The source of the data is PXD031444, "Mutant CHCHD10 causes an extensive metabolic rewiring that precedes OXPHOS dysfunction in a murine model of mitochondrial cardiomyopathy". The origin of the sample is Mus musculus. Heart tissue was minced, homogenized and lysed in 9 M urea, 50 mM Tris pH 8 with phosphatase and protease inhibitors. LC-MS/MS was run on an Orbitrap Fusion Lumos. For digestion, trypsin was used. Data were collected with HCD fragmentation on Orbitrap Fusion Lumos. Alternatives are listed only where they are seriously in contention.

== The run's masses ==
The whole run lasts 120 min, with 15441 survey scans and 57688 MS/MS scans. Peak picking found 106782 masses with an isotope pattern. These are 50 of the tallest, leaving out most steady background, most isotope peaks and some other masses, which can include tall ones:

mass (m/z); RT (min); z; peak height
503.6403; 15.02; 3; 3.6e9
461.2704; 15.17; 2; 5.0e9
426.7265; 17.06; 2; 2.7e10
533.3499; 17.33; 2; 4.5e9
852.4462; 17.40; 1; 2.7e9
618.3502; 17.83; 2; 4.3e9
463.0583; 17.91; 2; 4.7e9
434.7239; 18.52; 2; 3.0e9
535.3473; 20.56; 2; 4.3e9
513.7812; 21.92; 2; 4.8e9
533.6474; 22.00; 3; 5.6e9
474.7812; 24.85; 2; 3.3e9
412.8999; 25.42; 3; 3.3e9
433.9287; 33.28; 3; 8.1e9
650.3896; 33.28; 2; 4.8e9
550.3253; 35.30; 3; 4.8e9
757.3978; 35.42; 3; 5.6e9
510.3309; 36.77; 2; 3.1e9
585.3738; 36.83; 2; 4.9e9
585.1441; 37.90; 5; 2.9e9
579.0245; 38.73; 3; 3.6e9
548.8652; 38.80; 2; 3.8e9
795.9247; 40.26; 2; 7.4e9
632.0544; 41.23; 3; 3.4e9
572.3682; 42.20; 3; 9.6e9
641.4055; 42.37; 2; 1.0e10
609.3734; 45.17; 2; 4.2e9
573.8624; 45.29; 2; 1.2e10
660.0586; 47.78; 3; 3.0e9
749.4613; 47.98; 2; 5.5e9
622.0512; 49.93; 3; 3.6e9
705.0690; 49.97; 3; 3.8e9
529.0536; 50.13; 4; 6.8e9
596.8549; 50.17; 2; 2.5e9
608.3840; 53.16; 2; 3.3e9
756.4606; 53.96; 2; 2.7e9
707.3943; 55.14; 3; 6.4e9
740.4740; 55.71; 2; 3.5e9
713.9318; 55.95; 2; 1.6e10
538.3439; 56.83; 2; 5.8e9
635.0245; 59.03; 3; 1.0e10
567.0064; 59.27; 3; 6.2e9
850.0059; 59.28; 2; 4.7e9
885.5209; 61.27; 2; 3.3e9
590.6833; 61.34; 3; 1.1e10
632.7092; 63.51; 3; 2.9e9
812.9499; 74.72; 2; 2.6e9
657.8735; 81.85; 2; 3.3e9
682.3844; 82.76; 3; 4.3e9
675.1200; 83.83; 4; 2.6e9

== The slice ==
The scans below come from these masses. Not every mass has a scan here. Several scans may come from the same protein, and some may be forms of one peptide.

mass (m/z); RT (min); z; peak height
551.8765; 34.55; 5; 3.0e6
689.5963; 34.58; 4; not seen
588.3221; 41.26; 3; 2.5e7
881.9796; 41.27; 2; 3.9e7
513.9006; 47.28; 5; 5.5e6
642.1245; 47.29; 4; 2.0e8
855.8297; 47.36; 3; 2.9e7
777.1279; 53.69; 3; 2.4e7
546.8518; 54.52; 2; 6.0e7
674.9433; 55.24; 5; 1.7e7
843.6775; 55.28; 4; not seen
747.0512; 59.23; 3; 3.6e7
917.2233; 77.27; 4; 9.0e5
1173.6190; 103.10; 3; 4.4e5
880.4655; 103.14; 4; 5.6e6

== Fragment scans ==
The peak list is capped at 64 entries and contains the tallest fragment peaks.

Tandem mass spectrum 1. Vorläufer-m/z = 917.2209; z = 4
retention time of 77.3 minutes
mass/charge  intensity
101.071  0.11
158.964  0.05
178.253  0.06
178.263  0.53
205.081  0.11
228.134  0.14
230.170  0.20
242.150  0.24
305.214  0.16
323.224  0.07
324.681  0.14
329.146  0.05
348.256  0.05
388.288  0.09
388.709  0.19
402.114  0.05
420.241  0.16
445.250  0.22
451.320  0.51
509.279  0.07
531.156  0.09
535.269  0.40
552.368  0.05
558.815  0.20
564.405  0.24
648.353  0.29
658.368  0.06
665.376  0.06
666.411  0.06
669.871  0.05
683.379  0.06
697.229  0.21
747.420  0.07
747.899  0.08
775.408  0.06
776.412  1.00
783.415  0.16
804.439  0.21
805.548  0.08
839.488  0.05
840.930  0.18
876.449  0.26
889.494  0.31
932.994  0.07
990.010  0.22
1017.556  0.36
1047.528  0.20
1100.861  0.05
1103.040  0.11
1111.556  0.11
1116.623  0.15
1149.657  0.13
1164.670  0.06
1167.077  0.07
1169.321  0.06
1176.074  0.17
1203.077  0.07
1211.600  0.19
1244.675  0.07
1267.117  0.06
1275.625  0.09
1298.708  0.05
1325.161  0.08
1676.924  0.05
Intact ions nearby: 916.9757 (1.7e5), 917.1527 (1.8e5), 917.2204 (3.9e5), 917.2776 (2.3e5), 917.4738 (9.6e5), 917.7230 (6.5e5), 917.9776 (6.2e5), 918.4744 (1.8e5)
Rank 1: [TMTpro]-N[Deamidated]DLQLQVQAEQDNLADAEERC[Carbamidomethyl]DQLIK[TMTpro]
Certainty: almost certain
Source protein: Myosin-7 (Myh7, Q91Z83)
Fragment assignments:
* 451.32 = y1
* 564.41 = y2
* 805.55 = y4
* 683.38 = y8(2+)
* 747.90 = y9(2+)
* 783.42 = y10(2+)
* 840.93 = y11(2+)
* 876.45 = y12(2+)
* 932.99 = y13(2+)
* 990.01 = y14(2+)
* 1047.53 = y15(2+)
* 1111.56 = y16(2+)
* 1176.07 = y17(2+)
* 1211.60 = y18(2+)
* 1275.63 = y19(2+)
* 1325.16 = y20(2+)
* 420.24 = b1
* 535.27 = b2
* 648.35 = b3
* 776.41 = b4
* 889.49 = b5
* 1017.56 = b6
* 1116.62 = b7
* 1244.68 = b8
* 1103.04 = y16-NH3(2+)
* 1167.08 = y17-H2O(2+)
* 1203.08 = y18-NH3(2+)
* 1267.12 = y19-NH3(2+)
* 228.13 = internal QV
* 242.15 = internal LQ
* 329.15 = internal QAE
* 101.07 = Q immonium
* 305.21 = tag ion

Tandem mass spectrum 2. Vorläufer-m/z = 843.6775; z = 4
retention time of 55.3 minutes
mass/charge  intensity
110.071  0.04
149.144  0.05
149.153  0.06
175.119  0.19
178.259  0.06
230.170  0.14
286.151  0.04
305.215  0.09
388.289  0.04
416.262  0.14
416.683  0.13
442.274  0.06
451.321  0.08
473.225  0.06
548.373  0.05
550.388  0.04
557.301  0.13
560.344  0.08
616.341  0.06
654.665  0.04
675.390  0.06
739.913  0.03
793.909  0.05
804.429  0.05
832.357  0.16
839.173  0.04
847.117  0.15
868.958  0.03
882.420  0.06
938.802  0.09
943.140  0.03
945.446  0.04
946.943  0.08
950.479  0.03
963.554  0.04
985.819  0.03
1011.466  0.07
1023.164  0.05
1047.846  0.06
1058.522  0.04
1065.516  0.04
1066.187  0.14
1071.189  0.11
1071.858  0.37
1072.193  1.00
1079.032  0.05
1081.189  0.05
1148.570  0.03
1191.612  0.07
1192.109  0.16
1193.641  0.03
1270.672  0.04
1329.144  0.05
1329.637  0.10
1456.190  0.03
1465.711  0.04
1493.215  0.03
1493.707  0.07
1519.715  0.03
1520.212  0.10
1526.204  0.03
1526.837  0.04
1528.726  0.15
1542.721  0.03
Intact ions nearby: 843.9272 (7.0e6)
Rank 1: [TMTpro]-HDC[Carbamidomethyl]DLLREQYEEETEAK[TMTpro]AELQR isolated at M+1
Certainty: almost certain
Source protein: Myosin-7 (Myh7, Q91Z83)
Fragment assignments:
* 175.12 = y1
* 416.26 = y3
* 616.34 = y5
* 560.34 = y7(2+)
* 675.39 = y9(2+)
* 739.91 = y10(2+)
* 804.43 = y11(2+)
* 868.96 = y12(2+)
* 950.48 = y13(2+)
* 1079.03 = y15(2+)
* 847.12 = y18(3+)
* 938.80 = y20(3+)
* 442.27 = b1
* 557.30 = b2
* 832.36 = b4
* 416.68 = b4(2+)
* 945.45 = b5
* 473.23 = b5(2+)
* 1058.52 = b6
* 882.42 = b11(2+)
* 946.94 = b12(2+)
* 1011.47 = b13(2+)
* 985.82 = b19(3+)
* 1066.19 = b21(3+)
* 286.15 = y2-NH3
* 1148.57 = y16-NH3(2+)
* 839.17 = precursor-NH3(4+)
* 110.07 = H immonium
* 305.22 = tag ion

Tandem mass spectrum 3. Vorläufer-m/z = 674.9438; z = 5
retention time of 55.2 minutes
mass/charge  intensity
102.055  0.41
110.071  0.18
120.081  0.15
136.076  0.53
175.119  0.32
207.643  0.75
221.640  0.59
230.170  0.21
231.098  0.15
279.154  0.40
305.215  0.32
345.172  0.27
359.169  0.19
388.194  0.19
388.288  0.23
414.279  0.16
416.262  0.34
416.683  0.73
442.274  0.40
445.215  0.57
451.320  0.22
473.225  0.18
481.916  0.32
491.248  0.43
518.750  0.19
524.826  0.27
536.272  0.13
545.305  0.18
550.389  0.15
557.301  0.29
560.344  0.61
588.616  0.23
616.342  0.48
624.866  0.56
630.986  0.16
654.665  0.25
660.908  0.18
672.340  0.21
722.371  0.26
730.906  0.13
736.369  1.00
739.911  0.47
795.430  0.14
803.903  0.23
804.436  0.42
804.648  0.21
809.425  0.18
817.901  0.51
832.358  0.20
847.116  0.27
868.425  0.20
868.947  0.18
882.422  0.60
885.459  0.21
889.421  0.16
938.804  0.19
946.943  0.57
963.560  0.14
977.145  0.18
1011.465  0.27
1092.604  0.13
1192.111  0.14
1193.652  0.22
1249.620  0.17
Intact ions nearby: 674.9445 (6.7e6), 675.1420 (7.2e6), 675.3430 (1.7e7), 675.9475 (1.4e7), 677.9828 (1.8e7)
Rank 1: [TMTpro]-HDC[Carbamidomethyl]DLLREQYEEETEAK[TMTpro]AELQR
Certainty: almost certain
Source protein: Myosin-7 (Myh7, Q91Z83)
Fragment assignments:
* 175.12 = y1
* 416.26 = y3
* 545.31 = y4
* 616.34 = y5
* 524.83 = y6(2+)
* 560.34 = y7(2+)
* 624.87 = y8(2+)
* 739.91 = y10(2+)
* 804.44 = y11(2+)
* 868.95 = y12(2+)
* 809.43 = y17(3+)
* 847.12 = y18(3+)
* 885.46 = y19(3+)
* 938.80 = y20(3+)
* 977.15 = y21(3+)
* 442.27 = b1
* 221.64 = b1(2+)
* 557.30 = b2
* 279.15 = b2(2+)
* 359.17 = b3(2+)
* 832.36 = b4
* 416.68 = b4(2+)
* 473.23 = b5(2+)
* 672.34 = b8(2+)
* 736.37 = b9(2+)
* 491.25 = b9(3+)
* 817.90 = b10(2+)
* 882.42 = b11(2+)
* 588.62 = b11(3+)
* 946.94 = b12(2+)
* 1011.47 = b13(2+)
* 730.91 = y10-H2O(2+)
* 795.43 = y11-H2O(2+)
* 414.28 = a1
* 231.10 = internal ET
* 102.06 = E immonium
* 110.07 = H immonium
* 136.08 = Y immonium
* 305.22 = tag ion

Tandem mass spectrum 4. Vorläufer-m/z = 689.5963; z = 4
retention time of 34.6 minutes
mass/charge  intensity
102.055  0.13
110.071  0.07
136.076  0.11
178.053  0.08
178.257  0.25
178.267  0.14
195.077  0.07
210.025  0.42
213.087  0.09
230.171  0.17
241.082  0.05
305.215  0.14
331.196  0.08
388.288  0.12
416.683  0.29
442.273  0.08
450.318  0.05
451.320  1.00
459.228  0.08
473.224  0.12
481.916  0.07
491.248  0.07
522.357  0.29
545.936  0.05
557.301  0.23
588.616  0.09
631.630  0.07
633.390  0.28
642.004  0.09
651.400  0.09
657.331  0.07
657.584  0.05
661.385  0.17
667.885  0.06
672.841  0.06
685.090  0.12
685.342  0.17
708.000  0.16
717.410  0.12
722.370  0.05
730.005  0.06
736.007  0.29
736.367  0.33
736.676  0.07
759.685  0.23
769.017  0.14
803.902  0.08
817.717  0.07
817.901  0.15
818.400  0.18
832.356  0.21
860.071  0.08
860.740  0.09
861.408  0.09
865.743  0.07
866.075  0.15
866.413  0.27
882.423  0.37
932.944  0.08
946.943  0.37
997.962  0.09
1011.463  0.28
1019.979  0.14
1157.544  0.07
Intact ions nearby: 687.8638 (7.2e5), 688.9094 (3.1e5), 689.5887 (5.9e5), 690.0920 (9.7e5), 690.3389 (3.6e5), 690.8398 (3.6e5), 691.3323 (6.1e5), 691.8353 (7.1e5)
Compared with scan 3, the neutral mass is about 615.33 Da lighter. The peaks in common include that scan's b5(2+), b9(2+), b9(3+), b10(2+), b11(2+), b11(3+), b12(2+) and b13(2+). Shifted by that mass, divided by the ion's charge: that scan's y18(3+) to 642.00 (y13(3+) here).
Rank 1: [TMTpro]-HDC[Carbamidomethyl]DLLREQYEEET[Dehydrated]EAK[TMTpro]
Certainty: more likely than not
Could also be: [TMTpro]-HDC[Carbamidomethyl]DLLREQYEEETE[Dehydrated]AK[TMTpro], less likely; [TMTpro]-HDC[Carbamidomethyl]DLLREQYEEE[Dehydrated]TEAK[TMTpro], less likely
Localization is not certain.
Source protein: Myosin-7 (Myh7, Q91Z83)
Fragment assignments for the first candidate:
* 451.32 = y1
* 522.36 = y2
* 651.40 = y3
* 642.00 = y13(3+)
* 1157.54 = y16(2+)
* 442.27 = b1
* 557.30 = b2
* 832.36 = b4
* 416.68 = b4(2+)
* 473.22 = b5(2+)
* 736.37 = b9(2+)
* 491.25 = b9(3+)
* 817.90 = b10(2+)
* 882.42 = b11(2+)
* 588.62 = b11(3+)
* 946.94 = b12(2+)
* 631.63 = b12(3+)
* 1011.46 = b13(2+)
* 769.02 = b16(3+)
* 633.39 = y3-H2O
* 717.41 = y4-NH3
* 685.09 = precursor-H2O(4+)
* 685.34 = precursor-NH3(4+)
* 195.08 = internal ET[Dehydrated]-H2O
* 213.09 = internal ET[Dehydrated]
* 102.06 = E immonium
* 110.07 = H immonium
* 136.08 = Y immonium
* 305.22 = tag ion
* 818.40 = b10(2+)+i

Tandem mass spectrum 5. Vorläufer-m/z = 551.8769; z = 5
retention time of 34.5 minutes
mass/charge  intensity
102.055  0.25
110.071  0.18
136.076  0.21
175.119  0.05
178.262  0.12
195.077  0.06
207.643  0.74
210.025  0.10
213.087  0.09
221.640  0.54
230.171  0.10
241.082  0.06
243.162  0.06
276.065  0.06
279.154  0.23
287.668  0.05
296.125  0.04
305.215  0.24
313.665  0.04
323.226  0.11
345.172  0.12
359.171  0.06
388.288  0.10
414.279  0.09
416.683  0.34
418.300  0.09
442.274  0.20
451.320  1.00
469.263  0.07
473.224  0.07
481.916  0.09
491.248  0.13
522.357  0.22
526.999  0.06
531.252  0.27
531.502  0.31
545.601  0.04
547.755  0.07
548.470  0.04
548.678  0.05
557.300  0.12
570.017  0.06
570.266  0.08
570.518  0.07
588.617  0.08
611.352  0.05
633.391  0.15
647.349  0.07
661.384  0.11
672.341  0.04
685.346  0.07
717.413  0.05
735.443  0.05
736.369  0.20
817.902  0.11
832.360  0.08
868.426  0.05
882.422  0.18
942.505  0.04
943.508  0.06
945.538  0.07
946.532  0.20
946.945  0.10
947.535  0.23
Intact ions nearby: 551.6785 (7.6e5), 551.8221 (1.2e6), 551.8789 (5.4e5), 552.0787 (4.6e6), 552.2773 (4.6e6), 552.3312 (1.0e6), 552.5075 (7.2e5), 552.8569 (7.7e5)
Against scan 3, the neutral mass is about 615.33 Da lighter. The peaks in common include scan 3's b5(2+), b8(2+), b9(2+), b9(3+), b10(2+), b11(2+), b11(3+) and b12(2+).
Rank 1: [TMTpro]-HDC[Carbamidomethyl]DLLREQYEEETE[Dehydrated]AK[TMTpro]
Certainty: about even
Could also be: [TMTpro]-HDC[Carbamidomethyl]DLLREQYEEET[Dehydrated]EAK[TMTpro], less likely; [TMTpro]-HDC[Carbamidomethyl]DLLREQYEEE[Dehydrated]TEAK[TMTpro], less likely
Localization is not certain.
Source protein: Myosin-7 (Myh7, Q91Z83)
Fragment assignments for the first candidate:
* 451.32 = y1
* 522.36 = y2
* 633.39 = y3
* 442.27 = b1
* 221.64 = b1(2+)
* 557.30 = b2
* 279.15 = b2(2+)
* 359.17 = b3(2+)
* 832.36 = b4
* 416.68 = b4(2+)
* 473.22 = b5(2+)
* 672.34 = b8(2+)
* 736.37 = b9(2+)
* 491.25 = b9(3+)
* 817.90 = b10(2+)
* 545.60 = b10(3+)
* 882.42 = b11(2+)
* 588.62 = b11(3+)
* 946.95 = b12(2+)
* 717.41 = y4-NH3
* 414.28 = a1
* 548.47 = precursor-NH3(5+)
* 195.08 = internal TE[Dehydrated]-H2O
* 213.09 = internal TE[Dehydrated]
* 276.07 = internal DC[Carbamidomethyl]
* 102.06 = E immonium
* 110.07 = H immonium
* 136.08 = Y immonium
* 305.22 = tag ion

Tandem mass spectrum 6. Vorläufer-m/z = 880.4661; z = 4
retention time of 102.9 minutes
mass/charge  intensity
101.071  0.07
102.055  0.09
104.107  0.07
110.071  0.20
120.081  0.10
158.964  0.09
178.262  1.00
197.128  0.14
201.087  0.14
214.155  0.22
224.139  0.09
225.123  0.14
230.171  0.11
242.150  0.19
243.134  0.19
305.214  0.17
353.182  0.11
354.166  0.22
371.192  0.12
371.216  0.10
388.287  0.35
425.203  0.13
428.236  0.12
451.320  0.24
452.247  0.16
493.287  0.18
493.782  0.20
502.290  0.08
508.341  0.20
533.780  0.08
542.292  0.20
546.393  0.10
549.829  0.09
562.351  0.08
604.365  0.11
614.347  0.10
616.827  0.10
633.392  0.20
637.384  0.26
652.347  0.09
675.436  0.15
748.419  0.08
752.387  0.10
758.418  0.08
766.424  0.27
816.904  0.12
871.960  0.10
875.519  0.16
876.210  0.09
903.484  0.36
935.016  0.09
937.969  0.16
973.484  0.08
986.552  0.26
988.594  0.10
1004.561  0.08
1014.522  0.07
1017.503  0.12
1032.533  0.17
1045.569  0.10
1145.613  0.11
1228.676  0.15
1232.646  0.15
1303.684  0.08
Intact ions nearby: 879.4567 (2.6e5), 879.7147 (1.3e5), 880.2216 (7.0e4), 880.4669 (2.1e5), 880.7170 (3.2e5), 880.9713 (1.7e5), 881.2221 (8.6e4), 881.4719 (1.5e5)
Rank 1: QLEAEK[TMTpro]LELQSALEEAEASLEHEEGK[TMTpro]
Certainty: almost certain
Source protein: Myosin-7 (Myh7, Q91Z83)
Fragment assignments:
* 451.32 = y1
* 508.34 = y2
* 637.38 = y3
* 766.42 = y4
* 903.48 = y5
* 452.25 = y5(2+)
* 1032.53 = y6
* 1145.61 = y7
* 1232.65 = y8
* 616.83 = y8(2+)
* 1303.68 = y9
* 652.35 = y9(2+)
* 752.39 = y11(2+)
* 816.90 = y12(2+)
* 937.97 = y14(2+)
* 973.48 = y15(2+)
* 242.15 = b2
* 371.19 = b3
* 502.29 = b6(2+)
* 748.42 = y4-H2O
* 1014.52 = y6-H2O
* 224.14 = b2-H2O
* 225.12 = b2-NH3
* 353.18 = b3-H2O
* 354.17 = b3-NH3
* 425.20 = b4-NH3
* 986.55 = b6-NH3
* 493.29 = b6-H2O(2+)
* 493.78 = b6-NH3(2+)
* 549.83 = b7-H2O(2+)
* 1228.68 = b8-NH3
* 614.35 = b8-H2O(2+)
* 935.02 = b14-H2O(2+)
* 101.07 = a1
* 214.16 = a2
* 876.21 = precursor-NH3(4+)
* 201.09 = internal EA
* 243.13 = internal LE
* 546.39 = internal K[TMTpro]L
* 562.35 = internal EK[TMTpro]
* 633.39 = internal AEK[TMTpro]
* 675.44 = internal EK[TMTpro]L
* 102.06 = E immonium
* 110.07 = H immonium
* 305.21 = tag ion

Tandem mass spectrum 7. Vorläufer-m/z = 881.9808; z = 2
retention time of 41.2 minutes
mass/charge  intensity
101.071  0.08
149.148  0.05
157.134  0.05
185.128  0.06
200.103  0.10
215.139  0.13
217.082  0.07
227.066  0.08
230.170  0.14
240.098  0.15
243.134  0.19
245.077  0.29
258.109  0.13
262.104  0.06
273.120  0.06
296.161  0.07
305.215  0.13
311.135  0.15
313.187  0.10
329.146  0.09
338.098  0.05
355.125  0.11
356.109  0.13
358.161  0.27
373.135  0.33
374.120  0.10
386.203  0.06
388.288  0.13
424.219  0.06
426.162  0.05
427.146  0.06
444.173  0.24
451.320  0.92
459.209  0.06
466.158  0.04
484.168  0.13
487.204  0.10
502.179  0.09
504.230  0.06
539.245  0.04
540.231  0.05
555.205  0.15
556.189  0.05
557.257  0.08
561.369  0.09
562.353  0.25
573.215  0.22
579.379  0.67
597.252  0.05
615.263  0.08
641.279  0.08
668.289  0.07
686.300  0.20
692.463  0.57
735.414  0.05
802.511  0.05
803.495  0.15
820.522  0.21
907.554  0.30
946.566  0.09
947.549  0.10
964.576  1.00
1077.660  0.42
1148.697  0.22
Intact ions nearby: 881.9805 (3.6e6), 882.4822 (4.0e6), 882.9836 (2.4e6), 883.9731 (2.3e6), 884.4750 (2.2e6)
Rank 1: IEDEQALGSQLQK[TMTpro]
Certainty: almost certain
Source protein: Myosin-7 (Myh7, Q91Z83)
Fragment assignments:
* 451.32 = y1
* 579.38 = y2
* 692.46 = y3
* 820.52 = y4
* 907.55 = y5
* 964.58 = y6
* 1077.66 = y7
* 1148.70 = y8
* 243.13 = b2
* 358.16 = b3
* 487.20 = b4
* 615.26 = b5
* 686.30 = b6
* 561.37 = y2-H2O
* 562.35 = y2-NH3
* 802.51 = y4-H2O
* 803.50 = y4-NH3
* 946.57 = y6-H2O
* 947.55 = y6-NH3
* 597.25 = b5-H2O
* 668.29 = b6-H2O
* 215.14 = a2
* 459.21 = a4
* 157.13 = internal AL-CO
* 185.13 = internal AL
* 200.10 = internal QA
* 217.08 = internal ED-CO
* 227.07 = internal ED-H2O
* 240.10 = internal EQ-H2O
* 245.08 = internal ED
* 258.11 = internal EQ
* 273.12 = internal GSQ
* 311.14 = internal EQA-H2O
* 313.19 = internal QAL
* 329.15 = internal EQA
* 355.13 = internal DEQ-H2O
* 356.11 = internal EDE-H2O
* 373.14 = internal DEQ
* 374.12 = internal EDE
* 386.20 = internal LGSQ
* 444.17 = internal DEQA
* 502.18 = internal EDEQ
* 101.07 = Q immonium
* 305.22 = tag ion

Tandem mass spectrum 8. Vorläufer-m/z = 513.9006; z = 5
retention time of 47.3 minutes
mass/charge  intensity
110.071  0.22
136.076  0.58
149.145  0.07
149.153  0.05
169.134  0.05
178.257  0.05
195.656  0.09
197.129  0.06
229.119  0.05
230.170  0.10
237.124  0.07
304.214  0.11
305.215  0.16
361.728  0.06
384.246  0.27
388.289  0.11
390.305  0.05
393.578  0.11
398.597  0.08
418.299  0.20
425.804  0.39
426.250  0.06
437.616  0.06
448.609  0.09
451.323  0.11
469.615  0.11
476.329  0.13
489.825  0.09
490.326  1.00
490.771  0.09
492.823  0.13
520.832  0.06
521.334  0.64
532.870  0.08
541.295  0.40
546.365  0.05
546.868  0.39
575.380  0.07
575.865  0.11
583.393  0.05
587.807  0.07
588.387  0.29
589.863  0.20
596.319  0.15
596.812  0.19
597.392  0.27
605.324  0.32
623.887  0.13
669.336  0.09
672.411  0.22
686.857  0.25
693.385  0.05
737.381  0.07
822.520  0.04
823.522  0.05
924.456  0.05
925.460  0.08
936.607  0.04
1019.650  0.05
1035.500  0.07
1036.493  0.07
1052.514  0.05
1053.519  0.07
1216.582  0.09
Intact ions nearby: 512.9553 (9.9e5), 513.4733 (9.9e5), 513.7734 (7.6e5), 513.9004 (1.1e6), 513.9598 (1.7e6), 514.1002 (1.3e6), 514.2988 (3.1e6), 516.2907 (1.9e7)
Rank 1: [TMTpro]-IK[TMTpro]ELTYQTEEDRK[TMTpro]
Certainty: almost certain
Source protein: Myosin-7 (Myh7, Q91Z83)
Fragment assignments:
* 451.32 = y1
* 304.21 = y2(2+)
* 361.73 = y3(2+)
* 426.25 = y4(2+)
* 490.77 = y5(2+)
* 541.30 = y6(2+)
* 605.32 = y7(2+)
* 686.86 = y8(2+)
* 737.38 = y9(2+)
* 418.30 = b1
* 425.80 = b2(2+)
* 490.33 = b3(2+)
* 546.87 = b4(2+)
* 597.39 = b5(2+)
* 596.32 = y7-H2O(2+)
* 596.81 = y7-NH3(2+)
* 588.39 = b5-H2O(2+)
* 390.31 = a1
* 136.08 = Y immonium
* 305.22 = tag ion

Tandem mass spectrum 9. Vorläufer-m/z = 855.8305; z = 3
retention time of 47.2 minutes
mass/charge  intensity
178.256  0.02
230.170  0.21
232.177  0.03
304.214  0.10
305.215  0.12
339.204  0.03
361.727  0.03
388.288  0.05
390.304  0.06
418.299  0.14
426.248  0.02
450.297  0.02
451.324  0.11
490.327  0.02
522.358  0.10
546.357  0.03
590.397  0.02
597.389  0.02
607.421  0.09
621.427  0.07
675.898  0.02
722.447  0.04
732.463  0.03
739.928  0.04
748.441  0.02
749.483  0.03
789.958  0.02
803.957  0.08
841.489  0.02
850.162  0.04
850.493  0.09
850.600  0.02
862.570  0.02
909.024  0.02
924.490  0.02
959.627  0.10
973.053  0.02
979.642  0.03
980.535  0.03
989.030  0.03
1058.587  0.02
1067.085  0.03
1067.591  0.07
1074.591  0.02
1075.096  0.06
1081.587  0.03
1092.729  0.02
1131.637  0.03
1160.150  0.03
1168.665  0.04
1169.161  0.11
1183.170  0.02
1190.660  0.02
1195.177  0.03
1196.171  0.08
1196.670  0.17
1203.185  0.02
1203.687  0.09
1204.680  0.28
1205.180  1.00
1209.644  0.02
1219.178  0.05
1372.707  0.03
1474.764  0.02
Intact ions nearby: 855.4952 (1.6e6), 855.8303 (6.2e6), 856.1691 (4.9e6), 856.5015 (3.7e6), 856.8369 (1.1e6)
Same neutral mass as scan 8, in a different charge state and at about the same time. The peaks in common include that scan's b1, b3(2+), b5(2+), y1, y2(2+), y3(2+) and y4(2+).
Rank 1: [TMTpro]-IK[TMTpro]ELTYQTEEDRK[TMTpro]
Certainty: almost certain
Source protein: Myosin-7 (Myh7, Q91Z83)
Fragment assignments:
* 451.32 = y1
* 607.42 = y2
* 304.21 = y2(2+)
* 722.45 = y3
* 361.73 = y3(2+)
* 426.25 = y4(2+)
* 980.54 = y5
* 1081.59 = y6
* 1209.64 = y7
* 1372.71 = y8
* 1074.59 = y12(2+)
* 418.30 = b1
* 850.60 = b2
* 979.64 = b3
* 490.33 = b3(2+)
* 1092.73 = b4
* 597.39 = b5(2+)
* 590.40 = y2-NH3
* 390.30 = a1
* 850.16 = precursor-NH3(3+)
* 305.22 = tag ion
* 850.49 = precursor-NH3(3+)+i
* 1075.10 = y12(2+)+i
Likely also present: [TMTpro]-LQGGK[TMTpro]EEQQPLQVAK[TMTpro]/3 at m/z 855.84, with y2 522.36, b2 546.36, y3 621.43, y4 749.48, y5 862.57, y6 959.63

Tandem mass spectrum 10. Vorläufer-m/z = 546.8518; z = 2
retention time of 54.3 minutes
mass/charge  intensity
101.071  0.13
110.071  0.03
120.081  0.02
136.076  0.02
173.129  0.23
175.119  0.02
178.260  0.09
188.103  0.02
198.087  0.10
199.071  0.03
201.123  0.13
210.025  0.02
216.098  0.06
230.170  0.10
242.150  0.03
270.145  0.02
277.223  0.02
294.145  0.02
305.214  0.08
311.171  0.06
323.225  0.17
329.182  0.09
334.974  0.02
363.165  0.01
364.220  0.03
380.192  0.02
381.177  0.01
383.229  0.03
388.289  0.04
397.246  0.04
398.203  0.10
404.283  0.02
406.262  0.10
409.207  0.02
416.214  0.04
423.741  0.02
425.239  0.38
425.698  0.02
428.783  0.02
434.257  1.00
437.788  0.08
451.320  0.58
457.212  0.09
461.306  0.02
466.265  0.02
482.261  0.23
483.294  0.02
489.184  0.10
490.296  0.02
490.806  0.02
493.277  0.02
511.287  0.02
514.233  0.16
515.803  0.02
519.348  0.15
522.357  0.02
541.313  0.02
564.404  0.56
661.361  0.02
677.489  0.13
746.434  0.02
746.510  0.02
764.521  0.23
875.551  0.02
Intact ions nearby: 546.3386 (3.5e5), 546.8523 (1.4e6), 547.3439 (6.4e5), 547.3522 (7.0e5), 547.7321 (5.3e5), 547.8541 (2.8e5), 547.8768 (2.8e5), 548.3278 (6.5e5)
Rank 1: SLQSLLK[TMTpro]
Certainty: almost certain
Source protein: Myosin-7 (Myh7, Q91Z83)
Fragment assignments:
* 451.32 = y1
* 564.40 = y2
* 677.49 = y3
* 764.52 = y4
* 201.12 = b2
* 329.18 = b3
* 416.21 = b4
* 746.51 = y4-H2O
* 875.55 = y5-NH3
* 437.79 = y5-H2O(2+)
* 311.17 = b3-H2O
* 398.20 = b4-H2O
* 511.29 = b5-H2O
* 173.13 = a2
* 101.07 = Q immonium
* 305.21 = tag ion

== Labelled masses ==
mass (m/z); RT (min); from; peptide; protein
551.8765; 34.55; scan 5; [TMTpro]-HDC[Carbamidomethyl]DLLREQYEEETE[Dehydrated]AK[TMTpro] (site uncertain); Myh7
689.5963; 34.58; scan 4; [TMTpro]-HDC[Carbamidomethyl]DLLREQYEEET[Dehydrated]EAK[TMTpro] (site uncertain); Myh7
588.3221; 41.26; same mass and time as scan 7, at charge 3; IEDEQALGSQLQK[TMTpro]; Myh7
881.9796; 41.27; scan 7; IEDEQALGSQLQK[TMTpro]; Myh7
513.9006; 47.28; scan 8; [TMTpro]-IK[TMTpro]ELTYQTEEDRK[TMTpro]; Myh7
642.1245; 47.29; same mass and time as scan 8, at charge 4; [TMTpro]-IK[TMTpro]ELTYQTEEDRK[TMTpro]; Myh7
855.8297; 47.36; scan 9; [TMTpro]-IK[TMTpro]ELTYQTEEDRK[TMTpro]; Myh7
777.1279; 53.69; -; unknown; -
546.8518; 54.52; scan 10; SLQSLLK[TMTpro]; Myh7
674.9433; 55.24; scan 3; [TMTpro]-HDC[Carbamidomethyl]DLLREQYEEETEAK[TMTpro]AELQR; Myh7
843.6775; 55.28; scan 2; [TMTpro]-HDC[Carbamidomethyl]DLLREQYEEETEAK[TMTpro]AELQR isolated at M+1; Myh7
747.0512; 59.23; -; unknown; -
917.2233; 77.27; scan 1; [TMTpro]-N[Deamidated]DLQLQVQAEQDNLADAEERC[Carbamidomethyl]DQLIK[TMTpro]; Myh7
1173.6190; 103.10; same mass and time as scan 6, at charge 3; QLEAEK[TMTpro]LELQSALEEAEASLEHEEGK[TMTpro]; Myh7
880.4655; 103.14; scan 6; QLEAEK[TMTpro]LELQSALEEAEASLEHEEGK[TMTpro]; Myh7

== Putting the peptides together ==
- Scans 1, 2, 3, 4, 5, 6, 7, 8, 9 and 10: 7 peptides of Myosin-7 (Myh7, Q91Z83). These scans cover residues 885-910, 1094-1106, 1338-1359, 1532-1557, 1645-1651 and 1847-1859 of its 1935 residues.